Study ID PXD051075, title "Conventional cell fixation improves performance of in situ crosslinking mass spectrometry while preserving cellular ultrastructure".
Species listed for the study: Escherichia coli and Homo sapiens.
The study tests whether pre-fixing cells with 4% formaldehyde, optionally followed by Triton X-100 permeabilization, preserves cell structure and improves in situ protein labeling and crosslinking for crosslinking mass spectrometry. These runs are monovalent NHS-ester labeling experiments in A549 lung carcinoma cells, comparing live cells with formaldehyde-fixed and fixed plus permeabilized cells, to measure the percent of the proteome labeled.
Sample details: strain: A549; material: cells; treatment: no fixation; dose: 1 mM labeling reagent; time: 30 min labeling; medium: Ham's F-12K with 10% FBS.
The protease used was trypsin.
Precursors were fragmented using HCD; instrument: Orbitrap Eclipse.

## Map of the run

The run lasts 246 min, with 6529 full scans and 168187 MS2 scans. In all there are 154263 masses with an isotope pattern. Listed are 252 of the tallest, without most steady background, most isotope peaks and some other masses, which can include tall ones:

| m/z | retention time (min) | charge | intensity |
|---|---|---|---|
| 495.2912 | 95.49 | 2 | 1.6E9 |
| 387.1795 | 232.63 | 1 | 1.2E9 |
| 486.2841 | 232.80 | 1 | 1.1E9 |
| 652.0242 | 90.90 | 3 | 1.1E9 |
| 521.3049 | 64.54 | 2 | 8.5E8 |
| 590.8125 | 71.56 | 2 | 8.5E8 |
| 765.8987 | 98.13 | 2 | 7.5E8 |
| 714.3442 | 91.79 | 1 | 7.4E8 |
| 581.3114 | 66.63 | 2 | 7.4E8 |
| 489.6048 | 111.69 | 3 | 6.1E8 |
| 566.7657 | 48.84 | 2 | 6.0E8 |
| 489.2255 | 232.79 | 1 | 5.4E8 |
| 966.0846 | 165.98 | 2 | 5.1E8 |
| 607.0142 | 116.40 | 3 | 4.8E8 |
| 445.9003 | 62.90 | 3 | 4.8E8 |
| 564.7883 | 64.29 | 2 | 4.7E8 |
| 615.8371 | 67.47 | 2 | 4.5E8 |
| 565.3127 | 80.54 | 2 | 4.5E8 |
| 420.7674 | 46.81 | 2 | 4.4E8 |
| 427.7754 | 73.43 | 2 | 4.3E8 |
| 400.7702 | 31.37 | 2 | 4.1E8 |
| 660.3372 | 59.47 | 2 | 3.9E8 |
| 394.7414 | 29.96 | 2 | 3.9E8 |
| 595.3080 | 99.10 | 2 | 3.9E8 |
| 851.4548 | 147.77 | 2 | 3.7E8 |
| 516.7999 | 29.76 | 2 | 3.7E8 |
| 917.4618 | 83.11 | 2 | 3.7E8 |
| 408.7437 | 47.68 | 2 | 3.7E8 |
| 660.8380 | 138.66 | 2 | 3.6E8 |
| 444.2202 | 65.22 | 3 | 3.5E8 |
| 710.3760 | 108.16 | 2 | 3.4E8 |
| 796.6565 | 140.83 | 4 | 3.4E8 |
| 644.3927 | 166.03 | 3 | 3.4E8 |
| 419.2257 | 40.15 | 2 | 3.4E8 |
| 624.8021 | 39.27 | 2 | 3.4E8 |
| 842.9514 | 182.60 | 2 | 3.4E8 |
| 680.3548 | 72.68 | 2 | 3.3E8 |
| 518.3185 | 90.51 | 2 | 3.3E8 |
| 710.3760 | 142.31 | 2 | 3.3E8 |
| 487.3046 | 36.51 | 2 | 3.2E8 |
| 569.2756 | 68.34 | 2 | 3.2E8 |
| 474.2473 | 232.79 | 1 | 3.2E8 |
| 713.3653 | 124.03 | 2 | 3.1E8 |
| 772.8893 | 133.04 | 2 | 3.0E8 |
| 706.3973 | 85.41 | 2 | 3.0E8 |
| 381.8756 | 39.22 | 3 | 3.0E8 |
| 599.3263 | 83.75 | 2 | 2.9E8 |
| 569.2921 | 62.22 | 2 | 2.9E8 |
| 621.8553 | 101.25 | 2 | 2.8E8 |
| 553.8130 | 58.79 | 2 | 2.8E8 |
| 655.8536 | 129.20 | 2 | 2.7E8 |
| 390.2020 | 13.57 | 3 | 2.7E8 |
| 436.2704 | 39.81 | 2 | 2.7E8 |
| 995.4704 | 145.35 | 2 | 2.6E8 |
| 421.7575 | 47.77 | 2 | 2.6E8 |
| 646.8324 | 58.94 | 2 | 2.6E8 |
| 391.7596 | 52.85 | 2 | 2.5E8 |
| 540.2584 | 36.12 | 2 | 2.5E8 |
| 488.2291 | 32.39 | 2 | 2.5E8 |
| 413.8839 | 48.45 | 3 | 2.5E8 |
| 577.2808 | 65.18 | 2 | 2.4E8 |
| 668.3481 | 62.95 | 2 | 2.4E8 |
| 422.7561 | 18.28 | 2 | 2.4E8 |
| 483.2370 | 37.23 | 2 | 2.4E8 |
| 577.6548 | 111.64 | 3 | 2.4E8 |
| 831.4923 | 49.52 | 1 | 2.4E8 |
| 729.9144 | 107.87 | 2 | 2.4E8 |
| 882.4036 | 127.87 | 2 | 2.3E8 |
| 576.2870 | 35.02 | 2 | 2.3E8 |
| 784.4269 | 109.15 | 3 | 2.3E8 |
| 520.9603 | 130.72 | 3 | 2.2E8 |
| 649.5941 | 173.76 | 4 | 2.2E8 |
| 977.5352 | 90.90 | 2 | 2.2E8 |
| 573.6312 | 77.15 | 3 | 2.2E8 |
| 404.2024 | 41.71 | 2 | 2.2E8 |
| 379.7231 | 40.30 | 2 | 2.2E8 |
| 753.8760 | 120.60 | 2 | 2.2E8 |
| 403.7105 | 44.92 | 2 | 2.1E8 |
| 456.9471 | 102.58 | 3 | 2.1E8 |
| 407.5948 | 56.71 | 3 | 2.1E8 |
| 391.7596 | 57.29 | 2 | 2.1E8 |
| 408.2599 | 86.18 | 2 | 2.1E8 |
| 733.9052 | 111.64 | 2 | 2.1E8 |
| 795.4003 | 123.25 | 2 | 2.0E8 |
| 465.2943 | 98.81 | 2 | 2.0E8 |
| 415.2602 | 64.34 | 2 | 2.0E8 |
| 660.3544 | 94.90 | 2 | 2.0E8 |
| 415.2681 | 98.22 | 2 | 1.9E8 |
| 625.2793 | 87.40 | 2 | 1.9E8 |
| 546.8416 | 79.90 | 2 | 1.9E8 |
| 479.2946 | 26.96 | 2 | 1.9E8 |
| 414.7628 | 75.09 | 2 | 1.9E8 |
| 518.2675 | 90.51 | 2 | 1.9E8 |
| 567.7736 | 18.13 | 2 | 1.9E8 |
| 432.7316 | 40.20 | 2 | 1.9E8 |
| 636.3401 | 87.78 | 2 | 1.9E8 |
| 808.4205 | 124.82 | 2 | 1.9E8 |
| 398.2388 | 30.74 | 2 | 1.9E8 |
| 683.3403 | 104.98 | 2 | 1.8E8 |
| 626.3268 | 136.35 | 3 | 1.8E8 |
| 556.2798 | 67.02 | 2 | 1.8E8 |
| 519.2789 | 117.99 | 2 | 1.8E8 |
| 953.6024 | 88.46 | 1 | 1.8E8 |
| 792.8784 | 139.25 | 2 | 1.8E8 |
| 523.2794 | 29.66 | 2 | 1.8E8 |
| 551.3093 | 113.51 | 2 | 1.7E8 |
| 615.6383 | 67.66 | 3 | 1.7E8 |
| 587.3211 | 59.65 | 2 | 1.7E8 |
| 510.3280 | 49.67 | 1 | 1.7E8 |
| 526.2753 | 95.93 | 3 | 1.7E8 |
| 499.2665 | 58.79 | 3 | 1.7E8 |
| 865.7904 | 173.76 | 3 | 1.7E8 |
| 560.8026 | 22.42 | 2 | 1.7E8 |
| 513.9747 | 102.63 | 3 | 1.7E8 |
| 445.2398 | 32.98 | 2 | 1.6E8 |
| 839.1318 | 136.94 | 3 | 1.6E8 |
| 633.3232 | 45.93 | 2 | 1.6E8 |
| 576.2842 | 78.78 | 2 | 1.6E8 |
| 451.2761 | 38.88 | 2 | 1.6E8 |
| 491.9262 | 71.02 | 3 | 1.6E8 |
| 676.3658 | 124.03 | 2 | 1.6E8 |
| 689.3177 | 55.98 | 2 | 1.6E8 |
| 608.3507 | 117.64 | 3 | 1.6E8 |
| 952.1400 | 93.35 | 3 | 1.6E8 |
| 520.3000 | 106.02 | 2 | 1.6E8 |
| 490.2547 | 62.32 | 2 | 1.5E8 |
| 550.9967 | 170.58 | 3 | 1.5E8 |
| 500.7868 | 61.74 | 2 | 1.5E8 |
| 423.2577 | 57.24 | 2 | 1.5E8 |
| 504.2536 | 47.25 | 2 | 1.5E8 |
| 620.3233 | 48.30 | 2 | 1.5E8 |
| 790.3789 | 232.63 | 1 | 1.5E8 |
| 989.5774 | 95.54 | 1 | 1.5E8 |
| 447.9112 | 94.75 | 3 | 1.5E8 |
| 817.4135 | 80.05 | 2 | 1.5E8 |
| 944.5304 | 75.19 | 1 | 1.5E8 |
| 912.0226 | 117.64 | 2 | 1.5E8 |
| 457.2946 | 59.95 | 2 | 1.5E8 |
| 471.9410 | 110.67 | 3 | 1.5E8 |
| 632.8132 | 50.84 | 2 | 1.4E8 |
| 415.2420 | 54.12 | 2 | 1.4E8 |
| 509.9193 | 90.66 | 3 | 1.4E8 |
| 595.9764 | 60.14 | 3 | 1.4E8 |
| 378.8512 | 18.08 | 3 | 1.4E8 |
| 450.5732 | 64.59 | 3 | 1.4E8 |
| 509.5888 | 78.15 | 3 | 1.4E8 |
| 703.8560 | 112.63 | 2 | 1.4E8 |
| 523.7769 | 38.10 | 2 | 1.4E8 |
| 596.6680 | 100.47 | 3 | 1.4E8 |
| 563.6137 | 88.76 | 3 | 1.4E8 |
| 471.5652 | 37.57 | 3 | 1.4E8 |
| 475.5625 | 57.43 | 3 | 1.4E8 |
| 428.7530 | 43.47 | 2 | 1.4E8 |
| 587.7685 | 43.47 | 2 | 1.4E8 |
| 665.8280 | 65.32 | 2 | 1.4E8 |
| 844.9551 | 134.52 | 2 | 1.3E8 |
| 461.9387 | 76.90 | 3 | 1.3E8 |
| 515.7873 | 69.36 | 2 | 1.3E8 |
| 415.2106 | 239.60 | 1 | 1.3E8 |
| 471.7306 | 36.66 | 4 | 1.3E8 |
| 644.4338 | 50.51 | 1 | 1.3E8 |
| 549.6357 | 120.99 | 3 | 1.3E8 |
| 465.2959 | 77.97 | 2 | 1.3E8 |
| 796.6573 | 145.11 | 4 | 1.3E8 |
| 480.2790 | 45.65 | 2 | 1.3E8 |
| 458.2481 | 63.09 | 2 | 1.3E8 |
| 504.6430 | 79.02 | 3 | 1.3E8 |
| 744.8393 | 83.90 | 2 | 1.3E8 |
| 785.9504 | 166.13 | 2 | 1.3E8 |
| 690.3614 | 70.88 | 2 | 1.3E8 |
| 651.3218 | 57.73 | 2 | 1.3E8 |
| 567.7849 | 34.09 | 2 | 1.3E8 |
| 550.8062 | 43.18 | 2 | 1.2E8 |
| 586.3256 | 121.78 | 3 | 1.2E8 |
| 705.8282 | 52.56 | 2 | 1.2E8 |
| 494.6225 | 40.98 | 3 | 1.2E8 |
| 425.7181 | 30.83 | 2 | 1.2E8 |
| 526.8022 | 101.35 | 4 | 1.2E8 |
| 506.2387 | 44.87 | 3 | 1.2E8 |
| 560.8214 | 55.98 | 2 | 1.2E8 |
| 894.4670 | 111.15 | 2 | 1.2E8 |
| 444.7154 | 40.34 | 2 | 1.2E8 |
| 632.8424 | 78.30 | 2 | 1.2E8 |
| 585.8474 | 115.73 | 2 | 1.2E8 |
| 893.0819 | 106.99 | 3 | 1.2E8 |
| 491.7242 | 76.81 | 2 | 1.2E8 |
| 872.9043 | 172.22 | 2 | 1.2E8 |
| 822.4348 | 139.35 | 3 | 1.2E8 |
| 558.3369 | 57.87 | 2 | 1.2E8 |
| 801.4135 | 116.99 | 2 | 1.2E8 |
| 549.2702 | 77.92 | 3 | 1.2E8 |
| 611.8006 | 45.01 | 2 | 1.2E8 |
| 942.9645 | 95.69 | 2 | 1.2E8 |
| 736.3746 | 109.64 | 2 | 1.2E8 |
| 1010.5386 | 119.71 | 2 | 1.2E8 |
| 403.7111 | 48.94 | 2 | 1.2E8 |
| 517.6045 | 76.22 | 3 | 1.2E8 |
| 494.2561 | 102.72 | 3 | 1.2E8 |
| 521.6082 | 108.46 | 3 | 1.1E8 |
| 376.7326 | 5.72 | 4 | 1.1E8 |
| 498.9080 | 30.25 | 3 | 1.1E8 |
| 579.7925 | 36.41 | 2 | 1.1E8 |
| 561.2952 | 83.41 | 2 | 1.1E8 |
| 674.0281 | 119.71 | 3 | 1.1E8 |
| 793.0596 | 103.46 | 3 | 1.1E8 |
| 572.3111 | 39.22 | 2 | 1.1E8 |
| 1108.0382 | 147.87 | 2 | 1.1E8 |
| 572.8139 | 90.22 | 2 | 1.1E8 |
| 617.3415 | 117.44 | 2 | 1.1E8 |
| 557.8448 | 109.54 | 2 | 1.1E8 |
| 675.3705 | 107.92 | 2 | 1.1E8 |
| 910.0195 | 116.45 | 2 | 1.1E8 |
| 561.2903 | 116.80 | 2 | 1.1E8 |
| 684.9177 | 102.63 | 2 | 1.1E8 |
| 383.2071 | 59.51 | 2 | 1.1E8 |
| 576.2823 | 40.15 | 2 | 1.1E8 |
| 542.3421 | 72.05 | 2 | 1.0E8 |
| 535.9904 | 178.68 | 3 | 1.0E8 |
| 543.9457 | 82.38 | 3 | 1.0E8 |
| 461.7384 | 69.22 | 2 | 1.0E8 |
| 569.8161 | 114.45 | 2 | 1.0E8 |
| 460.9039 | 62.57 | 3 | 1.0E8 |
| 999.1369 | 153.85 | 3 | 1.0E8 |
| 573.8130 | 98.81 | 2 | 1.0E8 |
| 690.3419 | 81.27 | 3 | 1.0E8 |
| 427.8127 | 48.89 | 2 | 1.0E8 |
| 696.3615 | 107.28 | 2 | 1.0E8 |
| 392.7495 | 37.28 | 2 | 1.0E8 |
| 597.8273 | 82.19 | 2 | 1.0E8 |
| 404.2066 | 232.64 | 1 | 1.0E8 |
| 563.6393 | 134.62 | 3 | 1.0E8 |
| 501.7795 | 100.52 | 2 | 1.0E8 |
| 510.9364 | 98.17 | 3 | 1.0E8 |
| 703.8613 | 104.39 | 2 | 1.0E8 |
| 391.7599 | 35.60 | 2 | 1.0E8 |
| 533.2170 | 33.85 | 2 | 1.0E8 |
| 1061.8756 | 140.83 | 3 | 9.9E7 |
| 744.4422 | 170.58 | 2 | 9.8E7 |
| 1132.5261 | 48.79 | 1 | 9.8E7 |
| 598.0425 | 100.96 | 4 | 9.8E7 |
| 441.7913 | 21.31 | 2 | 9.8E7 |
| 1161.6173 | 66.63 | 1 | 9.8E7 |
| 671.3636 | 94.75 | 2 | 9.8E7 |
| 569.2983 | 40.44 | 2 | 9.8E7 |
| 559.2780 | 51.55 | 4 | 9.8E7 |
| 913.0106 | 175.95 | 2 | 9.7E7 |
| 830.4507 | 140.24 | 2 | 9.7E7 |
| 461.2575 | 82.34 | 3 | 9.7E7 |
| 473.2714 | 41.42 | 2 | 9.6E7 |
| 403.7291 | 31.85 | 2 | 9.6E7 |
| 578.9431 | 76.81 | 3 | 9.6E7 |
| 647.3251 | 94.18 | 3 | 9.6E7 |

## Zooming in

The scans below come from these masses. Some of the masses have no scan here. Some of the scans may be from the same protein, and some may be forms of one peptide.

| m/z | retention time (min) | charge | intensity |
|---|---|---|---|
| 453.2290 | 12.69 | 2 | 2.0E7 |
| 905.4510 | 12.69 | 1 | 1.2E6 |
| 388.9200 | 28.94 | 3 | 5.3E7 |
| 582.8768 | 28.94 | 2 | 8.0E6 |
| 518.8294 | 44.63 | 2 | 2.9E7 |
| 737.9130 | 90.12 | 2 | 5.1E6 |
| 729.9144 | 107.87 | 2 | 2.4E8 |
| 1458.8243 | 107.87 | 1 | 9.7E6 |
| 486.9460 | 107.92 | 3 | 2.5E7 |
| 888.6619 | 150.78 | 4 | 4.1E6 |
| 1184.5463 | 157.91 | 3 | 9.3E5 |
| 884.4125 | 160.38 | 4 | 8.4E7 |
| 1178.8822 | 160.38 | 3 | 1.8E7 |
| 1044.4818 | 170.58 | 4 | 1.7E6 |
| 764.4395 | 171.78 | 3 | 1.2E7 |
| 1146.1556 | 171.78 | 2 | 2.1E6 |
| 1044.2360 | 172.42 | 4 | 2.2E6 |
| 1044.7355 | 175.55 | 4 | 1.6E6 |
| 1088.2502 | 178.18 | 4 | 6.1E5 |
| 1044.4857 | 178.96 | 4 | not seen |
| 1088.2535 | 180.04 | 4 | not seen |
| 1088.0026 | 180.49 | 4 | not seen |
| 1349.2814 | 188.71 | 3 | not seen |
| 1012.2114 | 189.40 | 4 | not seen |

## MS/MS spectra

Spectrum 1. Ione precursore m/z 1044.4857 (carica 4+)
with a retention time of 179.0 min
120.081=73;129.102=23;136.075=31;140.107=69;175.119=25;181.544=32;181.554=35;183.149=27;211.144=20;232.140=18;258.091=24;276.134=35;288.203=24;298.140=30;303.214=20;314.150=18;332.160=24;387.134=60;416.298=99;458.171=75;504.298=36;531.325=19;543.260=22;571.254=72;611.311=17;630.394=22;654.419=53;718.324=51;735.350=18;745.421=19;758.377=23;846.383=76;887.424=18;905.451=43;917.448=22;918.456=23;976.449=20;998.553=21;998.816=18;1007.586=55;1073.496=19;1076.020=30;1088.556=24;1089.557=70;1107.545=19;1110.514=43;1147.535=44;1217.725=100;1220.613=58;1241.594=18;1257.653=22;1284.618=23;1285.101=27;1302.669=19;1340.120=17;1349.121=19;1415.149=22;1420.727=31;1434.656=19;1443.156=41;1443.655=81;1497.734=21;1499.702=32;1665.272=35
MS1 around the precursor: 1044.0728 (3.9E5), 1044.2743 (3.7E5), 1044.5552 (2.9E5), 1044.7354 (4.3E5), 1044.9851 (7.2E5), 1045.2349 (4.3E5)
First choice: C[+57.0215]PEALFQPSFLGMESC[+57.0215]GIHETTFNSIMK[+57.0215]C[+57.0215]DVDIRK, probability 60%; C[+57.0215]PEALFQPSFLGMESC[+57.0215]GIHETTFNSIM[+57.0215]KC[+57.0215]DVDIRK, probability 5%; other, probability 35%
Positional isomers that this scan does not fully resolve.
Source protein: Actin, cytoplasmic 2 (ACTG1, P63261) (or a close relative), if the peptide is right
Peaks accounted for, taking the likeliest candidate:
mz,ion
120.081,imm F
129.102,y1-H2O
258.091,b2
276.134,internal FQ
298.140,internal PEA
303.214,y2
314.150,internal PSF-H2O
332.160,internal PSF
387.134,b3
416.298,y3
458.171,b4
531.325,y4
543.260,a5
571.254,b5
611.311,y9^2+
630.394,y5
718.324,b6
745.421,y6
846.383,b7
905.451,y7
1076.020,y17^2+
1110.514,y28^3+
1340.120,y22-H2O^2+
1349.121,y22^2+
1434.656,y24-NH3^2+
1443.156,y24^2+
1443.655,y24^2+ isotope
1499.702,y25^2+
1665.272,y28^2+

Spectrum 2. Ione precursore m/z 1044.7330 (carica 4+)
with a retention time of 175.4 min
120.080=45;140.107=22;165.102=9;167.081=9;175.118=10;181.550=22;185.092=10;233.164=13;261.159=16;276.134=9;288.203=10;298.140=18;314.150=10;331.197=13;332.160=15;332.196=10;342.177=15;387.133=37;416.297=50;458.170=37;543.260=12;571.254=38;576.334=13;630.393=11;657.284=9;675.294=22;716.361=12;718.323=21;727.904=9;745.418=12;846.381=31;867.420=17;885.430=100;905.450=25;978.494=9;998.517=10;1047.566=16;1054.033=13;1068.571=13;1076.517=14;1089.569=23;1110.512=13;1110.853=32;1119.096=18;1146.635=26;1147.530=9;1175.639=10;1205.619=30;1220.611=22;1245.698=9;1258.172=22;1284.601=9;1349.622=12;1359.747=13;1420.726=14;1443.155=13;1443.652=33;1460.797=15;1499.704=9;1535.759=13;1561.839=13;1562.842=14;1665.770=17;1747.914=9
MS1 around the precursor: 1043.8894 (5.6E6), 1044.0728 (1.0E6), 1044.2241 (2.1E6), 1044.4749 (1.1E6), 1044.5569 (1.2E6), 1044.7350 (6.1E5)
First choice: unknown

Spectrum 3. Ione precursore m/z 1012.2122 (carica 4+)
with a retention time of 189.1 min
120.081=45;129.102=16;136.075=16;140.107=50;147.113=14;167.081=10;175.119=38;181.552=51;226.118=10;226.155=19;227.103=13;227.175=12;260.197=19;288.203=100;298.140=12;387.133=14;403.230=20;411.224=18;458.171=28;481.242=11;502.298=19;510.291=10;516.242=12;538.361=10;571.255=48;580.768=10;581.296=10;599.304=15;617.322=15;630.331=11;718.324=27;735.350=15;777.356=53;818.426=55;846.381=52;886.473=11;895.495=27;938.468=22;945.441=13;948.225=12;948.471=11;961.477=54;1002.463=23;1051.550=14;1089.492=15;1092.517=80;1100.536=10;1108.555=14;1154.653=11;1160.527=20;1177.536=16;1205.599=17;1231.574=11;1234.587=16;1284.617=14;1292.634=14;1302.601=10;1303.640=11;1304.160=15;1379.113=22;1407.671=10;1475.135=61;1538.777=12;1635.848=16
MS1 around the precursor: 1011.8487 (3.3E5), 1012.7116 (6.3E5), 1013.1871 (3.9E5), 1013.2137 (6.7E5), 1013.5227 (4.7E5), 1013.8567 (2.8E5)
First choice: C[+57.0215]PEALFQPSFLGMESC[+57.0215]GIHETTFNSIMK[+56.0262]C[+57.0215]DVDIR, probability 40%; other, probability 60%
Source protein: Actin, cytoplasmic 2 (ACTG1, P63261) (or a close relative), if the peptide is right
Peaks accounted for:
mz,ion
120.081,imm F
175.119,y1
226.118,internal QP
227.103,internal PE
288.203,y2
298.140,internal PEA
387.133,b3
403.230,y3
411.224,internal PEAL
458.171,b4
481.242,y7^2+
502.298,y4
571.255,b5
617.322,y5
718.324,b6
777.356,y6
846.381,b7
961.477,y7
1002.463,y16-H2O^2+
1092.517,y8
1177.536,b10
1205.599,y9
1292.634,y10

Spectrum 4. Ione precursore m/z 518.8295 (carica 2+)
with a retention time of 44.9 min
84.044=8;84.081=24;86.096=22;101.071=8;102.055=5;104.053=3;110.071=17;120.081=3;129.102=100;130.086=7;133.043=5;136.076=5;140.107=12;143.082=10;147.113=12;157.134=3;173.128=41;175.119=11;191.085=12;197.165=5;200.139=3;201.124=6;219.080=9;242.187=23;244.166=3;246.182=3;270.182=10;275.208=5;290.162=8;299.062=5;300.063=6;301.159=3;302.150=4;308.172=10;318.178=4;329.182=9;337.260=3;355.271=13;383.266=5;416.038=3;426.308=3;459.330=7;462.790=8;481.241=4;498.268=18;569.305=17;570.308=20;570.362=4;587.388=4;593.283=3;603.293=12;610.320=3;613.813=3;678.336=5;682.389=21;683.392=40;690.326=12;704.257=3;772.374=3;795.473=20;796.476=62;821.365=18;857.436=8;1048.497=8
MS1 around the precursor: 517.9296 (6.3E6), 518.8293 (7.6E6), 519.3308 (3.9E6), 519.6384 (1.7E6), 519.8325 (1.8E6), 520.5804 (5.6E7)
First choice: IKIIAPPER, probability 99%
Source protein: Actin, cytoplasmic 2 (ACTG1, P63261) (or a close relative)
Peaks accounted for:
mz,ion
84.044,imm E-H2O
84.081,imm K-NH3
86.096,imm L/I
102.055,imm E
175.119,y1
242.187,b2
337.260,b3-H2O
355.271,b3
426.308,internal KIIA
481.241,y4-NH3
498.268,y4
569.305,y5
682.389,y6
795.473,y7

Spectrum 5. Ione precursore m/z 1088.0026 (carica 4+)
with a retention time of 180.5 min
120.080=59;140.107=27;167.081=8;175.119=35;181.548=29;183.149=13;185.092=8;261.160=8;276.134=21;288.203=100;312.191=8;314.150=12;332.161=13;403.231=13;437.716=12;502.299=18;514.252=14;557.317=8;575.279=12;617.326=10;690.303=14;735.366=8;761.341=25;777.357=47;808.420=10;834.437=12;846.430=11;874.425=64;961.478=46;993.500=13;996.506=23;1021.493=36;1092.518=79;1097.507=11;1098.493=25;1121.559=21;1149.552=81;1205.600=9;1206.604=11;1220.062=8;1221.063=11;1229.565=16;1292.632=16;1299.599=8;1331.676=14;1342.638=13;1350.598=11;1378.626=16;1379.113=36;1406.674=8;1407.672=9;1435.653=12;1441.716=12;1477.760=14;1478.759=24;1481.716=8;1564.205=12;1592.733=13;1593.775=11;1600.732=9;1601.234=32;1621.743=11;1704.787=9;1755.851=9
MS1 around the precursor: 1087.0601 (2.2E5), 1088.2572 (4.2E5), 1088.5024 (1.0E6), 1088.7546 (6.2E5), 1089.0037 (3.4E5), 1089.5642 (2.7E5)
First choice: FRC[+57.0215]PEALFQPSFLGMESC[+57.0215]GIHETTFNSIMK[+56.0262]C[+57.0215]DVDIR, probability 90%
Source protein: Actin, cytoplasmic 2 (ACTG1, P63261) (or a close relative)
Peaks accounted for:
mz,ion
120.080,imm F
167.081,internal PS-H2O
175.119,y1
185.092,internal PS
261.160,internal LF
276.134,internal FQ
288.203,y2
314.150,internal PSF-H2O
332.161,internal PSF
403.231,y3
437.716,b7^2+
502.299,y4
575.279,b9^2+
617.326,y5
690.303,b5
761.341,b6
777.357,y6
846.430,a7
874.425,b7
961.478,y7
993.500,a8
1021.493,b8
1092.518,y8
1121.559,a9
1149.552,b9
1205.600,y9
1206.604,y9 isotope
1220.062,y20^2+
1292.632,y10
1406.674,y11
1407.672,y11 isotope
1564.205,b27-NH3^2+
1600.732,y27^2+
1601.234,y27^2+ isotope
1755.851,y14

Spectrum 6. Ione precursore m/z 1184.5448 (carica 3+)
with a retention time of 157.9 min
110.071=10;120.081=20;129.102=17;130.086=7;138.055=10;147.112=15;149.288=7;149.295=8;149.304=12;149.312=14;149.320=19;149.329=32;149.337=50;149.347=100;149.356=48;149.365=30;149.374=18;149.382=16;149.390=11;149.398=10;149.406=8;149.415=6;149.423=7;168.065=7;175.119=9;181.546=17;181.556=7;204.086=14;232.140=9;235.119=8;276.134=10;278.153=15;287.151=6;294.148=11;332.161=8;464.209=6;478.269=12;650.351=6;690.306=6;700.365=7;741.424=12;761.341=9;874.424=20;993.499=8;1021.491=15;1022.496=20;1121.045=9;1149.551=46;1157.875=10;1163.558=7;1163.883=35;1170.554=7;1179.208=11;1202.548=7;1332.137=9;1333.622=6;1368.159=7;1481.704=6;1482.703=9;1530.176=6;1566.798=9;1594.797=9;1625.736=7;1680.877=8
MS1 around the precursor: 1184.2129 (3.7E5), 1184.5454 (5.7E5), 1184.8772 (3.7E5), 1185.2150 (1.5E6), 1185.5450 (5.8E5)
Compared with scan 5, this peptide measures about 797.37 Da lighter. The peaks in common include scan 5's b5, b6, b7, b8 and b9.
First choice: FRC[+57.0215]PEALFQPSFLGM[+15.9949]ESC[+57.0215]GIHETTFN[+0.9840]SIMK, probability 65%; FRC[+57.0215]PEALFQPSFLGM[+15.9949]ESC[+57.0215]GIHETTFNSIMK picked at isotope +1, probability 15%; other, probability 20%
Deamidation and a 13C precursor both add about 1 Da.
Source protein: Actin, cytoplasmic 2 (ACTG1, P63261) (or a close relative), if the peptide is right
Peaks accounted for, taking the likeliest candidate:
mz,ion
110.071,imm H
120.081,imm F
129.102,y1-H2O
130.086,y1-NH3
147.112,y1
278.153,y2
287.151,b2-NH3
332.161,internal PSF
464.209,b3
478.269,y4
690.306,b5
761.341,b6
874.424,b7
993.499,a8
1021.491,b8
1149.551,b9
1333.622,b11
1625.736,y14

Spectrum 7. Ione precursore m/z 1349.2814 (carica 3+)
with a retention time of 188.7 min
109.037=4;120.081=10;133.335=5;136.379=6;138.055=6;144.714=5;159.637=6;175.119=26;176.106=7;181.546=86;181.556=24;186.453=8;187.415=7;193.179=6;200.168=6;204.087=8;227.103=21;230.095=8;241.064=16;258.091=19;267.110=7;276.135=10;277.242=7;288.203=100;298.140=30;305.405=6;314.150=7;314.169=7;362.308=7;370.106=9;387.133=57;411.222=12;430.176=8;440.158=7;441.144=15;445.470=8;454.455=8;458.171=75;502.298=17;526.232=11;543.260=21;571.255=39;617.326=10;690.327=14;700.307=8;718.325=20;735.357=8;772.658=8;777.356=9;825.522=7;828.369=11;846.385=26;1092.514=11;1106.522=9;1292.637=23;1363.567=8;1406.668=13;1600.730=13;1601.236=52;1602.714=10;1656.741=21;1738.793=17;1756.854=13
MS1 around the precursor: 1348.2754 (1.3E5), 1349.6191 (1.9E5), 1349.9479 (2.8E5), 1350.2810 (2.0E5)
First choice: C[+57.0215]PEALFQPSFLGMESC[+57.0215]GIHETTFNSIMK[+56.0262]C[+57.0215]DVDIR, probability 35%; other, probability 65%
Source protein: Actin, cytoplasmic 2 (ACTG1, P63261) (or a close relative), if the peptide is right
Peaks accounted for:
mz,ion
120.081,imm F
175.119,y1
227.103,internal PE
230.095,a2
258.091,b2
267.110,internal HE
276.135,internal FQ
288.203,y2
298.140,internal PEA
314.169,internal EAL
387.133,b3
411.222,internal PEAL
430.176,a4
440.158,b4-H2O
458.171,b4
502.298,y4
543.260,a5
571.255,b5
617.326,y5
690.327,a6
700.307,b6-H2O
718.325,b6
777.356,y6
828.369,b7-H2O
846.385,b7
1092.514,y8
1292.637,y10
1406.668,y11
1600.730,y27^2+

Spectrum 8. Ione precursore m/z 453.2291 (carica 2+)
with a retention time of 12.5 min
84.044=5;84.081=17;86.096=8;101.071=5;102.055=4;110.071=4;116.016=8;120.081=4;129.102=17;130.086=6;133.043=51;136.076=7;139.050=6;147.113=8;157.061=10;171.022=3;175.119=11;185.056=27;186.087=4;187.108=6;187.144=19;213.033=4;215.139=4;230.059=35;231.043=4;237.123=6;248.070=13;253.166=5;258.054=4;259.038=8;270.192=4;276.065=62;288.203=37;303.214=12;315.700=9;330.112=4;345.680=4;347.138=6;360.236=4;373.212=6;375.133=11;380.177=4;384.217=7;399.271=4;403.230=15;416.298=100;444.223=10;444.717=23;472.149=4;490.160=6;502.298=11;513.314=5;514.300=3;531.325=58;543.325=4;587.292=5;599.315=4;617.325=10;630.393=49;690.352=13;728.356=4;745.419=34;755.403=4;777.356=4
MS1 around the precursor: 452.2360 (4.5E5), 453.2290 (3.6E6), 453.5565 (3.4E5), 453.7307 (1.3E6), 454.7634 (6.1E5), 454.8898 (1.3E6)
First choice: C[+57.0215]DVDIRK, probability 99%
Source protein: Actin, cytoplasmic 2 (ACTG1, P63261) (or a close relative)
Peaks accounted for:
mz,ion
84.081,imm K-NH3
86.096,imm L/I
129.102,y1-H2O
130.086,y1-NH3
133.043,a1
147.113,y1
248.070,a2
258.054,b2-H2O
270.192,internal IR
276.065,b2
303.214,y2
315.700,y5^2+
347.138,a3
373.212,y6^2+
375.133,b3
380.177,b6^2+
399.271,y3-NH3
416.298,y3
444.223,prec-H2O^2+
444.717,prec-NH3^2+
472.149,b4-H2O
490.160,b4
513.314,y4-H2O
514.300,y4-NH3
531.325,y4
630.393,y5
745.419,y6

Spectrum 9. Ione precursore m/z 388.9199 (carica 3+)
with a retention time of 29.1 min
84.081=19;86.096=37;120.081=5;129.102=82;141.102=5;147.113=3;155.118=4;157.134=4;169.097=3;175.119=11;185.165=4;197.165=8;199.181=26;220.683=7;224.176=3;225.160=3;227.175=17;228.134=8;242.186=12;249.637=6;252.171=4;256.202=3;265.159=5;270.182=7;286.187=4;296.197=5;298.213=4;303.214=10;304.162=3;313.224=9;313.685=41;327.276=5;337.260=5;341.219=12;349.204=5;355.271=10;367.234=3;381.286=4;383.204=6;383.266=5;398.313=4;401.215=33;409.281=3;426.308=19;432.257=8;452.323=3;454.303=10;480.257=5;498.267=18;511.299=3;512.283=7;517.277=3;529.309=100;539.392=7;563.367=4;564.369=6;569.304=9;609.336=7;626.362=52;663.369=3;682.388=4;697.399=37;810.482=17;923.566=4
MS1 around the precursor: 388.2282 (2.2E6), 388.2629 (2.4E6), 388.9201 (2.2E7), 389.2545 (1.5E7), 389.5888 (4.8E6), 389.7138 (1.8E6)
Compared with scan 4, this peptide measures about 128.09 Da heavier. Shared peaks include scan 4's b2 and b3. Moved by the same mass: that scan's y1 to 303.214 (y2 here), y4 to 626.362 (y5 here), y5 to 697.399 (y6 here), y6 to 810.482 (y7 here), y7 to 923.566 (y8 here).
First choice: IKIIAPPERK, probability 99%
Source protein: Actin, cytoplasmic 2 (ACTG1, P63261) (or a close relative)
Peaks accounted for:
mz,ion
84.081,imm K-NH3
86.096,imm L/I
129.102,y1-H2O
141.102,internal AP-CO
147.113,y1
169.097,internal AP
199.181,internal II-CO
224.176,b2-H2O
225.160,b2-NH3
227.175,internal II
242.186,b2
265.159,y4^2+
286.187,y2-NH3
298.213,internal IIA
303.214,y2
313.685,y5^2+
327.276,a3
337.260,b3-H2O
349.204,y6^2+
355.271,b3
383.204,internal PER
426.308,internal KIIA
432.257,y3
480.257,internal PPER
511.299,y4-H2O
512.283,y4-NH3
529.309,y4
539.392,b5
609.336,y5-NH3
626.362,y5
697.399,y6
810.482,y7
923.566,y8

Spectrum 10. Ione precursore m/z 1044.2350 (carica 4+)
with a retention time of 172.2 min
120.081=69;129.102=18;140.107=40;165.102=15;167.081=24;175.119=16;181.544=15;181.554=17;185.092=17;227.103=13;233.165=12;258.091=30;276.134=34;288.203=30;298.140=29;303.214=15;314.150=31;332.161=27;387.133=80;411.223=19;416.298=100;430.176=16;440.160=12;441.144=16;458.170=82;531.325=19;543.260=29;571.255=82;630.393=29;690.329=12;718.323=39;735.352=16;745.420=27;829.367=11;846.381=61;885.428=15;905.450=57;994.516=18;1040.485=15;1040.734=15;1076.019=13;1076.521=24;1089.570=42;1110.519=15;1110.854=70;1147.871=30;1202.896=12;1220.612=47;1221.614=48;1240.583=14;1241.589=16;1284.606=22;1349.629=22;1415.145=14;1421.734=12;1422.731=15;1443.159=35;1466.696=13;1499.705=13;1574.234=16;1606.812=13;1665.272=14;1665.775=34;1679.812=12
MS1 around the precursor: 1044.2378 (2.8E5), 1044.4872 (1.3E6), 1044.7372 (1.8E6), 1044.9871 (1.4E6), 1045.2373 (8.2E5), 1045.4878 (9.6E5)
First choice: C[+57.0215]PEALFQPSFLGMESC[+57.0215]GIHETTFNSIMK[+56.0262]C[+57.0215]DVDIRK, probability 40%; other, probability 60%
Source protein: Actin, cytoplasmic 2 (ACTG1, P63261) (or a close relative), if the peptide is right
Peaks accounted for:
mz,ion
120.081,imm F
129.102,y1-H2O
167.081,internal PS-H2O
185.092,internal PS
227.103,internal PE
258.091,b2
276.134,internal FQ
298.140,internal PEA
303.214,y2
314.150,internal PSF-H2O
332.161,internal PSF
387.133,b3
411.223,internal PEAL
416.298,y3
430.176,a4
440.160,b4-H2O
458.170,b4
531.325,y4
543.260,a5
571.255,b5
630.393,y5
690.329,a6
718.323,b6
745.420,y6
846.381,b7
905.450,y7
1089.570,y8
1220.612,y9
1221.614,y9 isotope
1240.583,y20^2+

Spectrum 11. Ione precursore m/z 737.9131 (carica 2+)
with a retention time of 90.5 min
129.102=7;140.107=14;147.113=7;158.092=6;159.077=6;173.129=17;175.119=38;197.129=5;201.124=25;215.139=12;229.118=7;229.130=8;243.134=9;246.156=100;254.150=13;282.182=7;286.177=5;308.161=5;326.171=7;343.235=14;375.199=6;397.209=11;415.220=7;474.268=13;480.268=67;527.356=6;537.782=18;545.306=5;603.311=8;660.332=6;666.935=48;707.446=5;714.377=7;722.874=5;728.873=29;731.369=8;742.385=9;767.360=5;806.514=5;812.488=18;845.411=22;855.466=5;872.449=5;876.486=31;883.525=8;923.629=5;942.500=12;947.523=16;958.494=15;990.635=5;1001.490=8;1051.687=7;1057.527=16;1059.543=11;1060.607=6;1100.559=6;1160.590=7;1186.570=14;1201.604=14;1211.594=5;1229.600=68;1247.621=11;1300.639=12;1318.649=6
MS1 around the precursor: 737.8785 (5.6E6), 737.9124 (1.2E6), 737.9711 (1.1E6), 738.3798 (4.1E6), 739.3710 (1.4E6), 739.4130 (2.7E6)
First choice: EITALAPSTM[+15.9949]K[+56.0262]IK, probability 40%; other, probability 60%
Source protein: Actin, cytoplasmic 2 (ACTG1, P63261) (or a close relative), if the peptide is right
Peaks accounted for:
mz,ion
129.102,y1-H2O
147.113,y1
215.139,a2
243.134,b2
326.171,b3-H2O
397.209,b4-H2O
415.220,b4
474.268,y8^2+
527.356,y4-CH4SO
812.488,y7-CH4SO
876.486,y7
883.525,y8-CH4SO
947.523,y8
1060.607,y9

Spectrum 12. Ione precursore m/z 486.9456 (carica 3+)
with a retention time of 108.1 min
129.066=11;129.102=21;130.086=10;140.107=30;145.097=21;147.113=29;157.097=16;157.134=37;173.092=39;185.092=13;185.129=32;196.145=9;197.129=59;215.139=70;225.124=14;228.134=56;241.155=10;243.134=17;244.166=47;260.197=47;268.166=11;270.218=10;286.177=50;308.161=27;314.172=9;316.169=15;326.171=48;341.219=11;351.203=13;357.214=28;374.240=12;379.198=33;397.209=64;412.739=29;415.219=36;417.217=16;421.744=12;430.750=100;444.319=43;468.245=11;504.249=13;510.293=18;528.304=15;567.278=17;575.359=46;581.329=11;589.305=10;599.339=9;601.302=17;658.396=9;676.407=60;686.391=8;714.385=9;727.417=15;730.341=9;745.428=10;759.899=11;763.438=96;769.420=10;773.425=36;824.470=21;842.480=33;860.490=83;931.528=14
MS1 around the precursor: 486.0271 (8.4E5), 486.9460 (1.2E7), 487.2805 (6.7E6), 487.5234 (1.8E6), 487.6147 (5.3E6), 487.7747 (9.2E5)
First choice: EITALAPSTMK[+56.0262]IK, probability 90%
Source protein: Actin, cytoplasmic 2 (ACTG1, P63261) (or a close relative)
Peaks accounted for:
mz,ion
129.102,y1-H2O
130.086,y1-NH3
145.097,internal TA-CO
147.113,y1
157.097,internal PS-CO
157.134,internal AL-CO
173.092,internal TA
185.092,internal PS
185.129,internal AL
215.139,a2
225.124,b2-H2O
243.134,b2
260.197,y2
268.166,internal ITA-H2O
286.177,internal ITA
316.169,internal MK[+56.0262]
326.171,b3-H2O
357.214,internal TALA
397.209,b4-H2O
415.219,b4
417.217,internal TMK[+56.0262]
421.744,y7-H2O^2+
430.750,y7^2+
444.319,y3
504.249,internal STMK[+56.0262]
510.293,b5-H2O
528.304,b5
575.359,y4
581.329,b6-H2O
599.339,b6
601.302,internal PSTMK[+56.0262]
658.396,y5-H2O
676.407,y5
714.385,internal PSTMK[+56.0262]I
745.428,y6-H2O
763.438,y6
842.480,y7-H2O
860.490,y7
931.528,y8

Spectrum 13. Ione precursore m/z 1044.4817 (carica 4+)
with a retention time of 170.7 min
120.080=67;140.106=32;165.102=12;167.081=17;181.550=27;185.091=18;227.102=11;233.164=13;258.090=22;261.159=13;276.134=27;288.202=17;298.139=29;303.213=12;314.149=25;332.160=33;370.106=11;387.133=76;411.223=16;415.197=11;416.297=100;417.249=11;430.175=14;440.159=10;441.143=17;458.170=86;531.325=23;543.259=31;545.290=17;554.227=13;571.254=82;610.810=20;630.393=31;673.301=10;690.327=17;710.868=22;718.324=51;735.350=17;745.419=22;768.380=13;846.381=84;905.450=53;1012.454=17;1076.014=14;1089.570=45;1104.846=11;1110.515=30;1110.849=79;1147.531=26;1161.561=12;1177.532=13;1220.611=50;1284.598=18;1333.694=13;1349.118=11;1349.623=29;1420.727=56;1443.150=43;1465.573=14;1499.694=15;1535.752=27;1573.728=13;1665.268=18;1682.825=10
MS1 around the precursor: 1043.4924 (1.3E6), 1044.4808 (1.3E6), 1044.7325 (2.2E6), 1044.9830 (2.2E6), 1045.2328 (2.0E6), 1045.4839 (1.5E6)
Compared with scan 8, this peptide measures about 3269.45 Da heavier. The peaks in common include that scan's y2, y3, y4, y5 and y6.
First choice: C[+57.0215]PEALFQPSFLGMESC[+57.0215]GIHETTFNSIMK[+57.0215]C[+57.0215]DVDIRK, probability 65%; C[+57.0215]PEALFQPSFLGMESC[+57.0215]GIHETTFNSIM[+57.0215]KC[+57.0215]DVDIRK, probability 10%; other, probability 25%
Positional isomers that this scan does not fully resolve.
Source protein: Actin, cytoplasmic 2 (ACTG1, P63261) (or a close relative), if the peptide is right
Peaks accounted for, taking the likeliest candidate:
mz,ion
120.080,imm F
167.081,internal PS-H2O
185.091,internal PS
227.102,internal PE
233.164,internal LF-CO
258.090,b2
261.159,internal LF
276.134,internal FQ
298.139,internal PEA
303.213,y2
314.149,internal PSF-H2O
332.160,internal PSF
387.133,b3
411.223,internal PEAL
416.297,y3
430.175,a4
440.159,b4-H2O
458.170,b4
531.325,y4
543.259,a5
571.254,b5
630.393,y5
690.327,a6
718.324,b6
745.419,y6
768.380,y12^2+
846.381,b7
905.450,y7
1012.454,b9-H2O
1076.014,y17^2+
1110.515,y28^3+
1110.849,y28^3+ isotope
1177.532,b10
1284.598,y21^2+
1349.118,y22^2+
1349.623,y22^2+ isotope
1443.150,y24^2+
1499.694,y25^2+
1535.752,y12
1665.268,y28^2+
1682.825,y13

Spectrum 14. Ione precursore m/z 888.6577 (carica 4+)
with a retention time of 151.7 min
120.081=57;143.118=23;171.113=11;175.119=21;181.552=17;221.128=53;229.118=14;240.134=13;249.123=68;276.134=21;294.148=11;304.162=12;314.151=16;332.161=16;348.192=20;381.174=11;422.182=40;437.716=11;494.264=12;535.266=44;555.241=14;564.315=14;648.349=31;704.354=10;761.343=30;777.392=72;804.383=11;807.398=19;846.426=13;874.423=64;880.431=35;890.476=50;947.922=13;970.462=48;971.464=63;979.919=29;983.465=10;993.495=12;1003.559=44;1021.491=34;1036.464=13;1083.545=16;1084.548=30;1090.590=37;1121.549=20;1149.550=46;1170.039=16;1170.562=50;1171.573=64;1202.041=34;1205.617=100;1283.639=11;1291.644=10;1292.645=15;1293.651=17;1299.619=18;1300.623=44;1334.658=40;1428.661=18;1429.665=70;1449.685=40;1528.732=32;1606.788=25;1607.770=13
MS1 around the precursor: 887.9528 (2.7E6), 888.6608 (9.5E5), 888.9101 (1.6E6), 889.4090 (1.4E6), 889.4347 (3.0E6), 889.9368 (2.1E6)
Compared with scan 5, this peptide measures about 797.38 Da lighter. Recurring here: scan 5's b6, b7, b7^2+, b8 and b9. Moved by the same mass, divided by the ion's charge: that scan's y27^2+ to 1202.041 (y21^2+ here).
First choice: FRC[+57.0215]PEALFQPSFLGMESC[+57.0215]GIHETTFN[+0.9840]SIM[+15.9949]K, probability 75%; other, probability 25%
Source protein: Actin, cytoplasmic 2 (ACTG1, P63261) (or a close relative), if the peptide is right
Peaks accounted for:
mz,ion
120.081,imm F
294.148,y2
381.174,b6^2+
437.716,b7^2+
494.264,y4
761.343,b6
846.426,a7
874.423,b7
947.922,y17-CH4SO^2+
979.919,y17^2+
993.495,a8
1021.491,b8
1036.464,y18^2+
1149.550,b9
1170.039,y21-CH4SO^2+
1202.041,y21^2+

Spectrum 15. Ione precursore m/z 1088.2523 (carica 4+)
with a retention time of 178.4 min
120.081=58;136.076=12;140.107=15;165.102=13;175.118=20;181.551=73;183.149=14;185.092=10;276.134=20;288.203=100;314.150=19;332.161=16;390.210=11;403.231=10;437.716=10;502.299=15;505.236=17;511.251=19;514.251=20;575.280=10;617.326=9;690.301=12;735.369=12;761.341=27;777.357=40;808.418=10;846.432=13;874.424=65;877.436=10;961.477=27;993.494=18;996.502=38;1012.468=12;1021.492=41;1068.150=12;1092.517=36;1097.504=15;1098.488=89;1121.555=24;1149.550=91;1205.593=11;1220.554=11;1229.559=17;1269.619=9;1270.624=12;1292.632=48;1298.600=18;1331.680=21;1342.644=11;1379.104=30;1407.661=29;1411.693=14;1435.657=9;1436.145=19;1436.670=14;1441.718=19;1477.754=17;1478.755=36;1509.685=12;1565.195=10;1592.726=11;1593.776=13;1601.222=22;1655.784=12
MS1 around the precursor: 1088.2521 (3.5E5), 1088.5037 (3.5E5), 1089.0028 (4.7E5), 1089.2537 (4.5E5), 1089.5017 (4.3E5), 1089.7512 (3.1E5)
First choice: FRC[+57.0215]PEALFQPSFLGMESC[+57.0215]GIHETTFNSIMK[+57.0215]C[+57.0215]DVDIR, probability 30%; FRC[+57.0215]PEALFQPSFLGMESC[+57.0215]GIHETTFNSIM[+57.0215]KC[+57.0215]DVDIR, probability 10%; other, probability 60%
Positional isomers that this scan does not fully resolve.
Source protein: Actin, cytoplasmic 2 (ACTG1, P63261) (or a close relative), if the peptide is right
Peaks accounted for, taking the likeliest candidate:
mz,ion
120.081,imm F
175.118,y1
185.092,internal PS
276.134,internal FQ
288.203,y2
314.150,internal PSF-H2O
332.161,internal PSF
403.231,y3
437.716,b7^2+
502.299,y4
511.251,b8^2+
575.280,b9^2+
617.326,y5
690.301,b5
761.341,b6
777.357,y6
846.432,a7
874.424,b7
993.494,a8
1021.492,b8
1121.555,a9
1149.550,b9
1220.554,y20^2+
1379.104,y23^2+
1407.661,y11
1435.657,y24^2+
1592.726,y27-NH3^2+
1593.776,b13
1601.222,y27^2+
1655.784,y13

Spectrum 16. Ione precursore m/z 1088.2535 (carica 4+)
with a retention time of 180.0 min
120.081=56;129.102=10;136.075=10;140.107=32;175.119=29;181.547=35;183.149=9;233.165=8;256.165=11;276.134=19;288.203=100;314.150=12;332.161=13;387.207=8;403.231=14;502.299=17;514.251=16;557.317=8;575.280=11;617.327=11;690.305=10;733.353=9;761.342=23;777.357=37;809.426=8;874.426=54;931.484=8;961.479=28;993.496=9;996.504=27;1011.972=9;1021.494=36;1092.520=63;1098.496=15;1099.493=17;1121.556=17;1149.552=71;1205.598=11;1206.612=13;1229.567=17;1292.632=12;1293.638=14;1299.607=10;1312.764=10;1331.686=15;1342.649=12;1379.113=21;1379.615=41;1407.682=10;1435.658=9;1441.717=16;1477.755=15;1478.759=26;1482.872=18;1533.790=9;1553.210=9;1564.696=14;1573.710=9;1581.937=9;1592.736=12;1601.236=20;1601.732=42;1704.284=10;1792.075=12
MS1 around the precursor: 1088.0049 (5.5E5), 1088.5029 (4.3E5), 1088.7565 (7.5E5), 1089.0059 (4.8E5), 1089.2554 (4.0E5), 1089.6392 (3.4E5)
First choice: FRC[+57.0215]PEALFQPSFLGMESC[+57.0215]GIHETTFNSIMK[+57.0215]C[+57.0215]DVDIR, probability 35%; FRC[+57.0215]PEALFQPSFLGMESC[+57.0215]GIHETTFNSIM[+57.0215]KC[+57.0215]DVDIR, probability 5%; other, probability 60%
Positional isomers that this scan does not fully resolve.
Source protein: Actin, cytoplasmic 2 (ACTG1, P63261) (or a close relative), if the peptide is right
Peaks accounted for, taking the likeliest candidate:
mz,ion
120.081,imm F
175.119,y1
276.134,internal FQ
288.203,y2
314.150,internal PSF-H2O
332.161,internal PSF
403.231,y3
502.299,y4
575.280,b9^2+
617.327,y5
690.305,b5
761.342,b6
777.357,y6
874.426,b7
993.496,a8
1011.972,y16^2+
1021.494,b8
1121.556,a9
1149.552,b9
1293.638,y10
1379.113,y23^2+
1379.615,y23^2+ isotope
1407.682,y11
1435.658,y24^2+
1601.236,y27^2+
1601.732,y27^2+ isotope

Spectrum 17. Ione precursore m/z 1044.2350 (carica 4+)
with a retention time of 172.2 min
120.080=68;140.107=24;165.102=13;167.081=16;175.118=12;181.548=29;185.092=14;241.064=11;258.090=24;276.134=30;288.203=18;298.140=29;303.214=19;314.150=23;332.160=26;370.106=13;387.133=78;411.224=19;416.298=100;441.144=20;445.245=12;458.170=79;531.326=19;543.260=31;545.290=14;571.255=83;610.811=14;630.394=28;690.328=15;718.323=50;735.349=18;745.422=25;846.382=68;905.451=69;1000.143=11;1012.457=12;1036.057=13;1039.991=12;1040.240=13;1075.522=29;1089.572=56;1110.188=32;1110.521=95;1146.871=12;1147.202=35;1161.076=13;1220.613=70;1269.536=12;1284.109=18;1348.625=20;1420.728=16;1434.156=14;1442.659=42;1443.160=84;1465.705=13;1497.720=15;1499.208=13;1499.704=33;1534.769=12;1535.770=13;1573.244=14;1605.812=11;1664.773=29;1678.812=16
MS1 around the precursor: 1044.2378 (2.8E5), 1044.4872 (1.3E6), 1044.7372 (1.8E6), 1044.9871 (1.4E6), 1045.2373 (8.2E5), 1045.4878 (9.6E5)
Against scan 8, this peptide measures about 3268.47 Da heavier. Recurring here: that scan's y2, y3, y4, y5 and y6.
First choice: C[+57.0215]PEALFQPSFLGMESC[+57.0215]GIHETTFNSIMK[+56.0262]C[+57.0215]DVDIRK, probability 90%
Source protein: Actin, cytoplasmic 2 (ACTG1, P63261) (or a close relative)
Peaks accounted for:
mz,ion
120.080,imm F
167.081,internal PS-H2O
185.092,internal PS
258.090,b2
276.134,internal FQ
298.140,internal PEA
303.214,y2
314.150,internal PSF-H2O
332.160,internal PSF
387.133,b3
411.224,internal PEAL
416.298,y3
445.245,internal PSFL
458.170,b4
531.326,y4
543.260,a5
545.290,y8^2+
571.255,b5
610.811,y9^2+
630.394,y5
690.328,a6
718.323,b6
745.422,y6
846.382,b7
905.451,y7
1012.457,b9-H2O
1075.522,y17^2+
1089.572,y8
1110.188,y28^3+
1110.521,y28^3+ isotope
1220.613,y9
1284.109,y21^2+
1348.625,y22^2+
1420.728,y11
1434.156,y24-NH3^2+
1442.659,y24^2+
1443.160,y24^2+ isotope
1499.208,y25^2+
1499.704,y25^2+ isotope
1534.769,y12
1535.770,y12 isotope
1664.773,y28^2+

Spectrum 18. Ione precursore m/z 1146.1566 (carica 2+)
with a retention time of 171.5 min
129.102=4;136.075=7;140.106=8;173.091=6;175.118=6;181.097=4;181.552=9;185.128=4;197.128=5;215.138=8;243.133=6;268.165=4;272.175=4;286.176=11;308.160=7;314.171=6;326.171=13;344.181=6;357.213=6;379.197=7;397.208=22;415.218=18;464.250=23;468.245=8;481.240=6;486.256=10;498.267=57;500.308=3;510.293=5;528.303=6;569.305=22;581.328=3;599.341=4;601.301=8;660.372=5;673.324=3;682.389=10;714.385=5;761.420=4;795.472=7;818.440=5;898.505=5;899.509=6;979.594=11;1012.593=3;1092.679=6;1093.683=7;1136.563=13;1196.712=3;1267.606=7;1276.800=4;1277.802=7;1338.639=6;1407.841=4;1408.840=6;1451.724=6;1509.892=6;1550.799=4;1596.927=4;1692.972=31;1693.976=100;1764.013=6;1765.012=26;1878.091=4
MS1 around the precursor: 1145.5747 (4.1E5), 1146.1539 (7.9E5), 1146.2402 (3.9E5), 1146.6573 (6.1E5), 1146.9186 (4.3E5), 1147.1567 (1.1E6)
Compared with scan 12, this peptide measures about 832.48 Da heavier. Recurring here: scan 12's b2, b4, b5 and b6. Moved by the same mass: scan 12's y1 to 979.594 (y8 here), y2 to 1092.679 (y9 here), y3 to 1276.800 (y10 here), y4 to 1407.841 (y11 here), y7 to 1692.972 (y14 here).
First choice: EITALAPSTMK[+56.0262]IK[+56.0262]IIAPPER, probability 90%
Source protein: Actin, cytoplasmic 2 (ACTG1, P63261) (or a close relative)
Peaks accounted for:
mz,ion
173.091,internal TA
175.118,y1
185.128,internal AL
215.138,a2
243.133,b2
268.165,internal ITA-H2O
286.176,internal ITA
326.171,b3-H2O
344.181,b3
357.213,internal TALA
397.208,b4-H2O
415.218,b4
481.240,y4-NH3
498.267,y4
500.308,a5
510.293,b5-H2O
528.303,b5
569.305,y5
581.328,b6-H2O
599.341,b6
601.301,internal PSTMK[+56.0262]
682.389,y6
714.385,internal PSTMK[+56.0262]I
795.472,y7
979.594,y8
1092.679,y9
1093.683,y9 isotope
1276.800,y10
1407.841,y11
1408.840,y11 isotope
1692.972,y14
1764.013,y15

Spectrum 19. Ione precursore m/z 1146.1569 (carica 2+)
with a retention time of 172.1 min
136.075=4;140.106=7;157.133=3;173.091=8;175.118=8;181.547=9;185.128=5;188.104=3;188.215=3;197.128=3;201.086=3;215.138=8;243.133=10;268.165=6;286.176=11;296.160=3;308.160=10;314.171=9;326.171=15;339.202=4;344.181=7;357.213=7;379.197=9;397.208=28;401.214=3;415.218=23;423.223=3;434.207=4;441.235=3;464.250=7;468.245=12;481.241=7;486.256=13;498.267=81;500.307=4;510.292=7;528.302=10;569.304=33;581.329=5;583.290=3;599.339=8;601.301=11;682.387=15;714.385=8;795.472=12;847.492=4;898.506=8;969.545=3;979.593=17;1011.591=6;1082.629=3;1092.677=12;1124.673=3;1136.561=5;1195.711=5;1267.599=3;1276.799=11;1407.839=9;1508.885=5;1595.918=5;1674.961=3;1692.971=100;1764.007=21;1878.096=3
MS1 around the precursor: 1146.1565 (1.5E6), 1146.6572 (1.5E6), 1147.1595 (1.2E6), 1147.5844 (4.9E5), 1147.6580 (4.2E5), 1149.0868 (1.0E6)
Same precursor as scan 18. Shared peaks include that scan's y6, y7, y8, y9, y10, y11, y14 and y15.
First choice: EITALAPSTMK[+56.0262]IK[+56.0262]IIAPPER, probability 90%
Source protein: Actin, cytoplasmic 2 (ACTG1, P63261) (or a close relative)
Peaks accounted for:
mz,ion
157.133,internal AL-CO
173.091,internal TA
175.118,y1
185.128,internal AL
215.138,a2
243.133,b2
268.165,internal ITA-H2O
286.176,internal ITA
326.171,b3-H2O
344.181,b3
357.213,internal TALA
397.208,b4-H2O
401.214,y3
415.218,b4
481.241,y4-NH3
498.267,y4
500.307,a5
510.292,b5-H2O
528.302,b5
569.304,y5
581.329,b6-H2O
599.339,b6
601.301,internal PSTMK[+56.0262]
682.387,y6
714.385,internal PSTMK[+56.0262]I
795.472,y7
979.593,y8
1092.677,y9
1276.799,y10
1407.839,y11
1508.885,y12
1595.918,y13
1674.961,y14-H2O
1692.971,y14
1764.007,y15

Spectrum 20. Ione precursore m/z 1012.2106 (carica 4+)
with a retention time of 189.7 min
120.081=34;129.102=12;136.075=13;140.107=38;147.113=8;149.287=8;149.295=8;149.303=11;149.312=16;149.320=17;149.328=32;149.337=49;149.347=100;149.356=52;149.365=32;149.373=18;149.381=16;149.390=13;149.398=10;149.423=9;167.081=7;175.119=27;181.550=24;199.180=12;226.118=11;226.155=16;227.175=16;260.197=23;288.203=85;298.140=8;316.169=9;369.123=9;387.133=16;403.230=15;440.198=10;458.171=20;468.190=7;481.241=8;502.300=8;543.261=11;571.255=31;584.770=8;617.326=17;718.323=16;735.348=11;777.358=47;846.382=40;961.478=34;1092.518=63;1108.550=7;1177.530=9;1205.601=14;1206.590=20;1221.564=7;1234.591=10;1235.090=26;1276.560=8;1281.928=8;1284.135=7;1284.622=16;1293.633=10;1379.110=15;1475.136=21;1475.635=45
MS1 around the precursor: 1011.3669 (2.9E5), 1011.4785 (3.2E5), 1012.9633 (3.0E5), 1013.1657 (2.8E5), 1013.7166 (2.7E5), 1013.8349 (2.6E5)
First choice: C[+57.0215]PEALFQPSFLGMESC[+57.0215]GIHETTFNSIMK[+56.0262]C[+57.0215]DVDIR, probability 40%; other, probability 60%
Source protein: Actin, cytoplasmic 2 (ACTG1, P63261) (or a close relative), if the peptide is right
Peaks accounted for:
mz,ion
120.081,imm F
175.119,y1
288.203,y2
298.140,internal PEA
369.123,b3-H2O
387.133,b3
403.230,y3
458.171,b4
481.241,y7^2+
502.300,y4
543.261,a5
571.255,b5
617.326,y5
718.323,b6
777.358,y6
846.382,b7
961.478,y7
1092.518,y8
1177.530,b10
1205.601,y9

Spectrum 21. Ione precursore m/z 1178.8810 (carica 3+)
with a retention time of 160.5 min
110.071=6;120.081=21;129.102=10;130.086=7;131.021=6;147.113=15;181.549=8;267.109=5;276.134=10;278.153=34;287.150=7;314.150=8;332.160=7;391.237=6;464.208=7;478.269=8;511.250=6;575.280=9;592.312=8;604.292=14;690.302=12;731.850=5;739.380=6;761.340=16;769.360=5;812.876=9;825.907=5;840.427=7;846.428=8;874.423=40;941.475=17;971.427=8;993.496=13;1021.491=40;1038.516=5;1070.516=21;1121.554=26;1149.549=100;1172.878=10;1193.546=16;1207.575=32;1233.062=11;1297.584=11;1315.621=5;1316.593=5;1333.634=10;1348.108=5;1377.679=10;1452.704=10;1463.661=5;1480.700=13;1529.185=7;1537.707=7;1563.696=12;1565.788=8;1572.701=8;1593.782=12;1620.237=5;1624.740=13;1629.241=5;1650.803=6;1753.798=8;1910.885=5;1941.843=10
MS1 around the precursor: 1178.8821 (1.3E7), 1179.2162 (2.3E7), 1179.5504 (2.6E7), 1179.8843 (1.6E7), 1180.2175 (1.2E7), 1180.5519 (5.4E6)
Compared with scan 5, this peptide measures about 814.36 Da lighter. Recurring here: that scan's b5, b6, b7, b8, b9 and b9^2+. Shifted by that mass: scan 5's y7 to 147.113 (y1 here), y8 to 278.153 (y2 here), y9 to 391.237 (y3 here), y10 to 478.269 (y4 here), y11 to 592.312 (y5 here).
First choice: FRC[+57.0215]PEALFQPSFLGMESC[+57.0215]GIHETTFNSIMK, probability 99%
Source protein: Actin, cytoplasmic 2 (ACTG1, P63261) (or a close relative)
Peaks accounted for:
mz,ion
110.071,imm H
120.081,imm F
129.102,y1-H2O
130.086,y1-NH3
147.113,y1
267.109,internal HE
276.134,internal FQ
278.153,y2
287.150,b2-NH3
314.150,internal PSF-H2O
332.160,internal PSF
391.237,y3
464.208,b3
478.269,y4
511.250,b8^2+
575.280,b9^2+
592.312,y5
604.292,y10^2+
690.302,b5
731.850,b12-H2O^2+
739.380,y6
761.340,b6
769.360,y13^2+
812.876,y14^2+
825.907,b14^2+
840.427,y7
846.428,a7
874.423,b7
941.475,y8
971.427,y17^2+
993.496,a8
1021.491,b8
1070.516,y9
1121.554,a9
1149.549,b9
1172.878,prec-H2O^3+
1193.546,y21^2+
1207.575,y10
1233.062,b21^2+
1297.584,b22^2+
1315.621,b11-H2O
1333.634,b11
1348.108,b23^2+
1377.679,y12
1452.704,a12
1480.700,b12
1529.185,b26^2+
1537.707,y13
1563.696,b27-H2O^2+
1565.788,a13
1572.701,b27^2+
1593.782,b13
1620.237,b28-H2O^2+
1624.740,y14
1629.241,b28^2+
1650.803,b14
1753.798,y15
1910.885,b16
1941.843,y17

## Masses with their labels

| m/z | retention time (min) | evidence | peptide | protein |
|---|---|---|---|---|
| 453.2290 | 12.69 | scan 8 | C[+57.0215]DVDIRK | ACTG1 (or a close relative) |
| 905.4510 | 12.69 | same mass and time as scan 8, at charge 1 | C[+57.0215]DVDIRK | ACTG1 (or a close relative) |
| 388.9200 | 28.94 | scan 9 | IKIIAPPERK | ACTG1 (or a close relative) |
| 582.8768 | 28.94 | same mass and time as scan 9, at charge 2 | IKIIAPPERK | ACTG1 (or a close relative) |
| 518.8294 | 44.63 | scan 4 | IKIIAPPER | ACTG1 (or a close relative) |
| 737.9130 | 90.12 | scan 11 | EITALAPSTM[+15.9949]K[+56.0262]IK (only a guess) | ACTG1 (or a close relative), if the peptide is right |
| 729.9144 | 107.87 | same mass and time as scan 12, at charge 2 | EITALAPSTMK[+56.0262]IK | ACTG1 (or a close relative) |
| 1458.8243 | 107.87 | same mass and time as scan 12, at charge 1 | EITALAPSTMK[+56.0262]IK | ACTG1 (or a close relative) |
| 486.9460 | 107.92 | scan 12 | EITALAPSTMK[+56.0262]IK | ACTG1 (or a close relative) |
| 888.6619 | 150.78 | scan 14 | FRC[+57.0215]PEALFQPSFLGMESC[+57.0215]GIHETTFN[+0.9840]SIM[+15.9949]K (uncertain) | ACTG1 (or a close relative), if the peptide is right |
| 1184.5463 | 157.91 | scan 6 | FRC[+57.0215]PEALFQPSFLGM[+15.9949]ESC[+57.0215]GIHETTFN[+0.9840]SIMK (uncertain) | ACTG1 (or a close relative), if the peptide is right |
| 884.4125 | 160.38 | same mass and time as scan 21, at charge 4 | FRC[+57.0215]PEALFQPSFLGMESC[+57.0215]GIHETTFNSIMK | ACTG1 (or a close relative) |
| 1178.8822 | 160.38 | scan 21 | FRC[+57.0215]PEALFQPSFLGMESC[+57.0215]GIHETTFNSIMK | ACTG1 (or a close relative) |
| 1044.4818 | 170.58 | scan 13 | C[+57.0215]PEALFQPSFLGMESC[+57.0215]GIHETTFNSIMK[+57.0215]C[+57.0215]DVDIRK (uncertain) | ACTG1 (or a close relative), if the peptide is right |
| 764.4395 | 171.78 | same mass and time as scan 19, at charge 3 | EITALAPSTMK[+56.0262]IK[+56.0262]IIAPPER | ACTG1 (or a close relative) |
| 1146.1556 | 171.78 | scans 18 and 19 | EITALAPSTMK[+56.0262]IK[+56.0262]IIAPPER | ACTG1 (or a close relative) |
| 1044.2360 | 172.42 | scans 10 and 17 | C[+57.0215]PEALFQPSFLGMESC[+57.0215]GIHETTFNSIMK[+56.0262]C[+57.0215]DVDIRK | ACTG1 (or a close relative) |
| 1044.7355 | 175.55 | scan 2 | unknown | - |
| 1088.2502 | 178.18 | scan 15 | FRC[+57.0215]PEALFQPSFLGMESC[+57.0215]GIHETTFNSIMK[+57.0215]C[+57.0215]DVDIR (only a guess) | ACTG1 (or a close relative), if the peptide is right |
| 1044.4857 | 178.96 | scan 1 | C[+57.0215]PEALFQPSFLGMESC[+57.0215]GIHETTFNSIMK[+57.0215]C[+57.0215]DVDIRK (uncertain) | ACTG1 (or a close relative), if the peptide is right |
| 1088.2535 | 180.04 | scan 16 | FRC[+57.0215]PEALFQPSFLGMESC[+57.0215]GIHETTFNSIMK[+57.0215]C[+57.0215]DVDIR (only a guess) | ACTG1 (or a close relative), if the peptide is right |
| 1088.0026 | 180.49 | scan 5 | FRC[+57.0215]PEALFQPSFLGMESC[+57.0215]GIHETTFNSIMK[+56.0262]C[+57.0215]DVDIR | ACTG1 (or a close relative) |
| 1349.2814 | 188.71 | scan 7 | C[+57.0215]PEALFQPSFLGMESC[+57.0215]GIHETTFNSIMK[+56.0262]C[+57.0215]DVDIR (only a guess) | ACTG1 (or a close relative), if the peptide is right |
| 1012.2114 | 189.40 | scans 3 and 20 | C[+57.0215]PEALFQPSFLGMESC[+57.0215]GIHETTFNSIMK[+56.0262]C[+57.0215]DVDIR (only a guess) | ACTG1 (or a close relative), if the peptide is right |

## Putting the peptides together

- Scans 4, 5, 8, 9, 12, 17, 18, 19 and 21: 8 peptides of Actin, cytoplasmic 2 (ACTG1, P63261). These scans cover residues 255-291 and 316-336 of its 375 residues. Each could also come from a close relative. Scans 1, 3, 6, 7, 10, 11, 13, 14, 15, 16 and 20 may belong here too.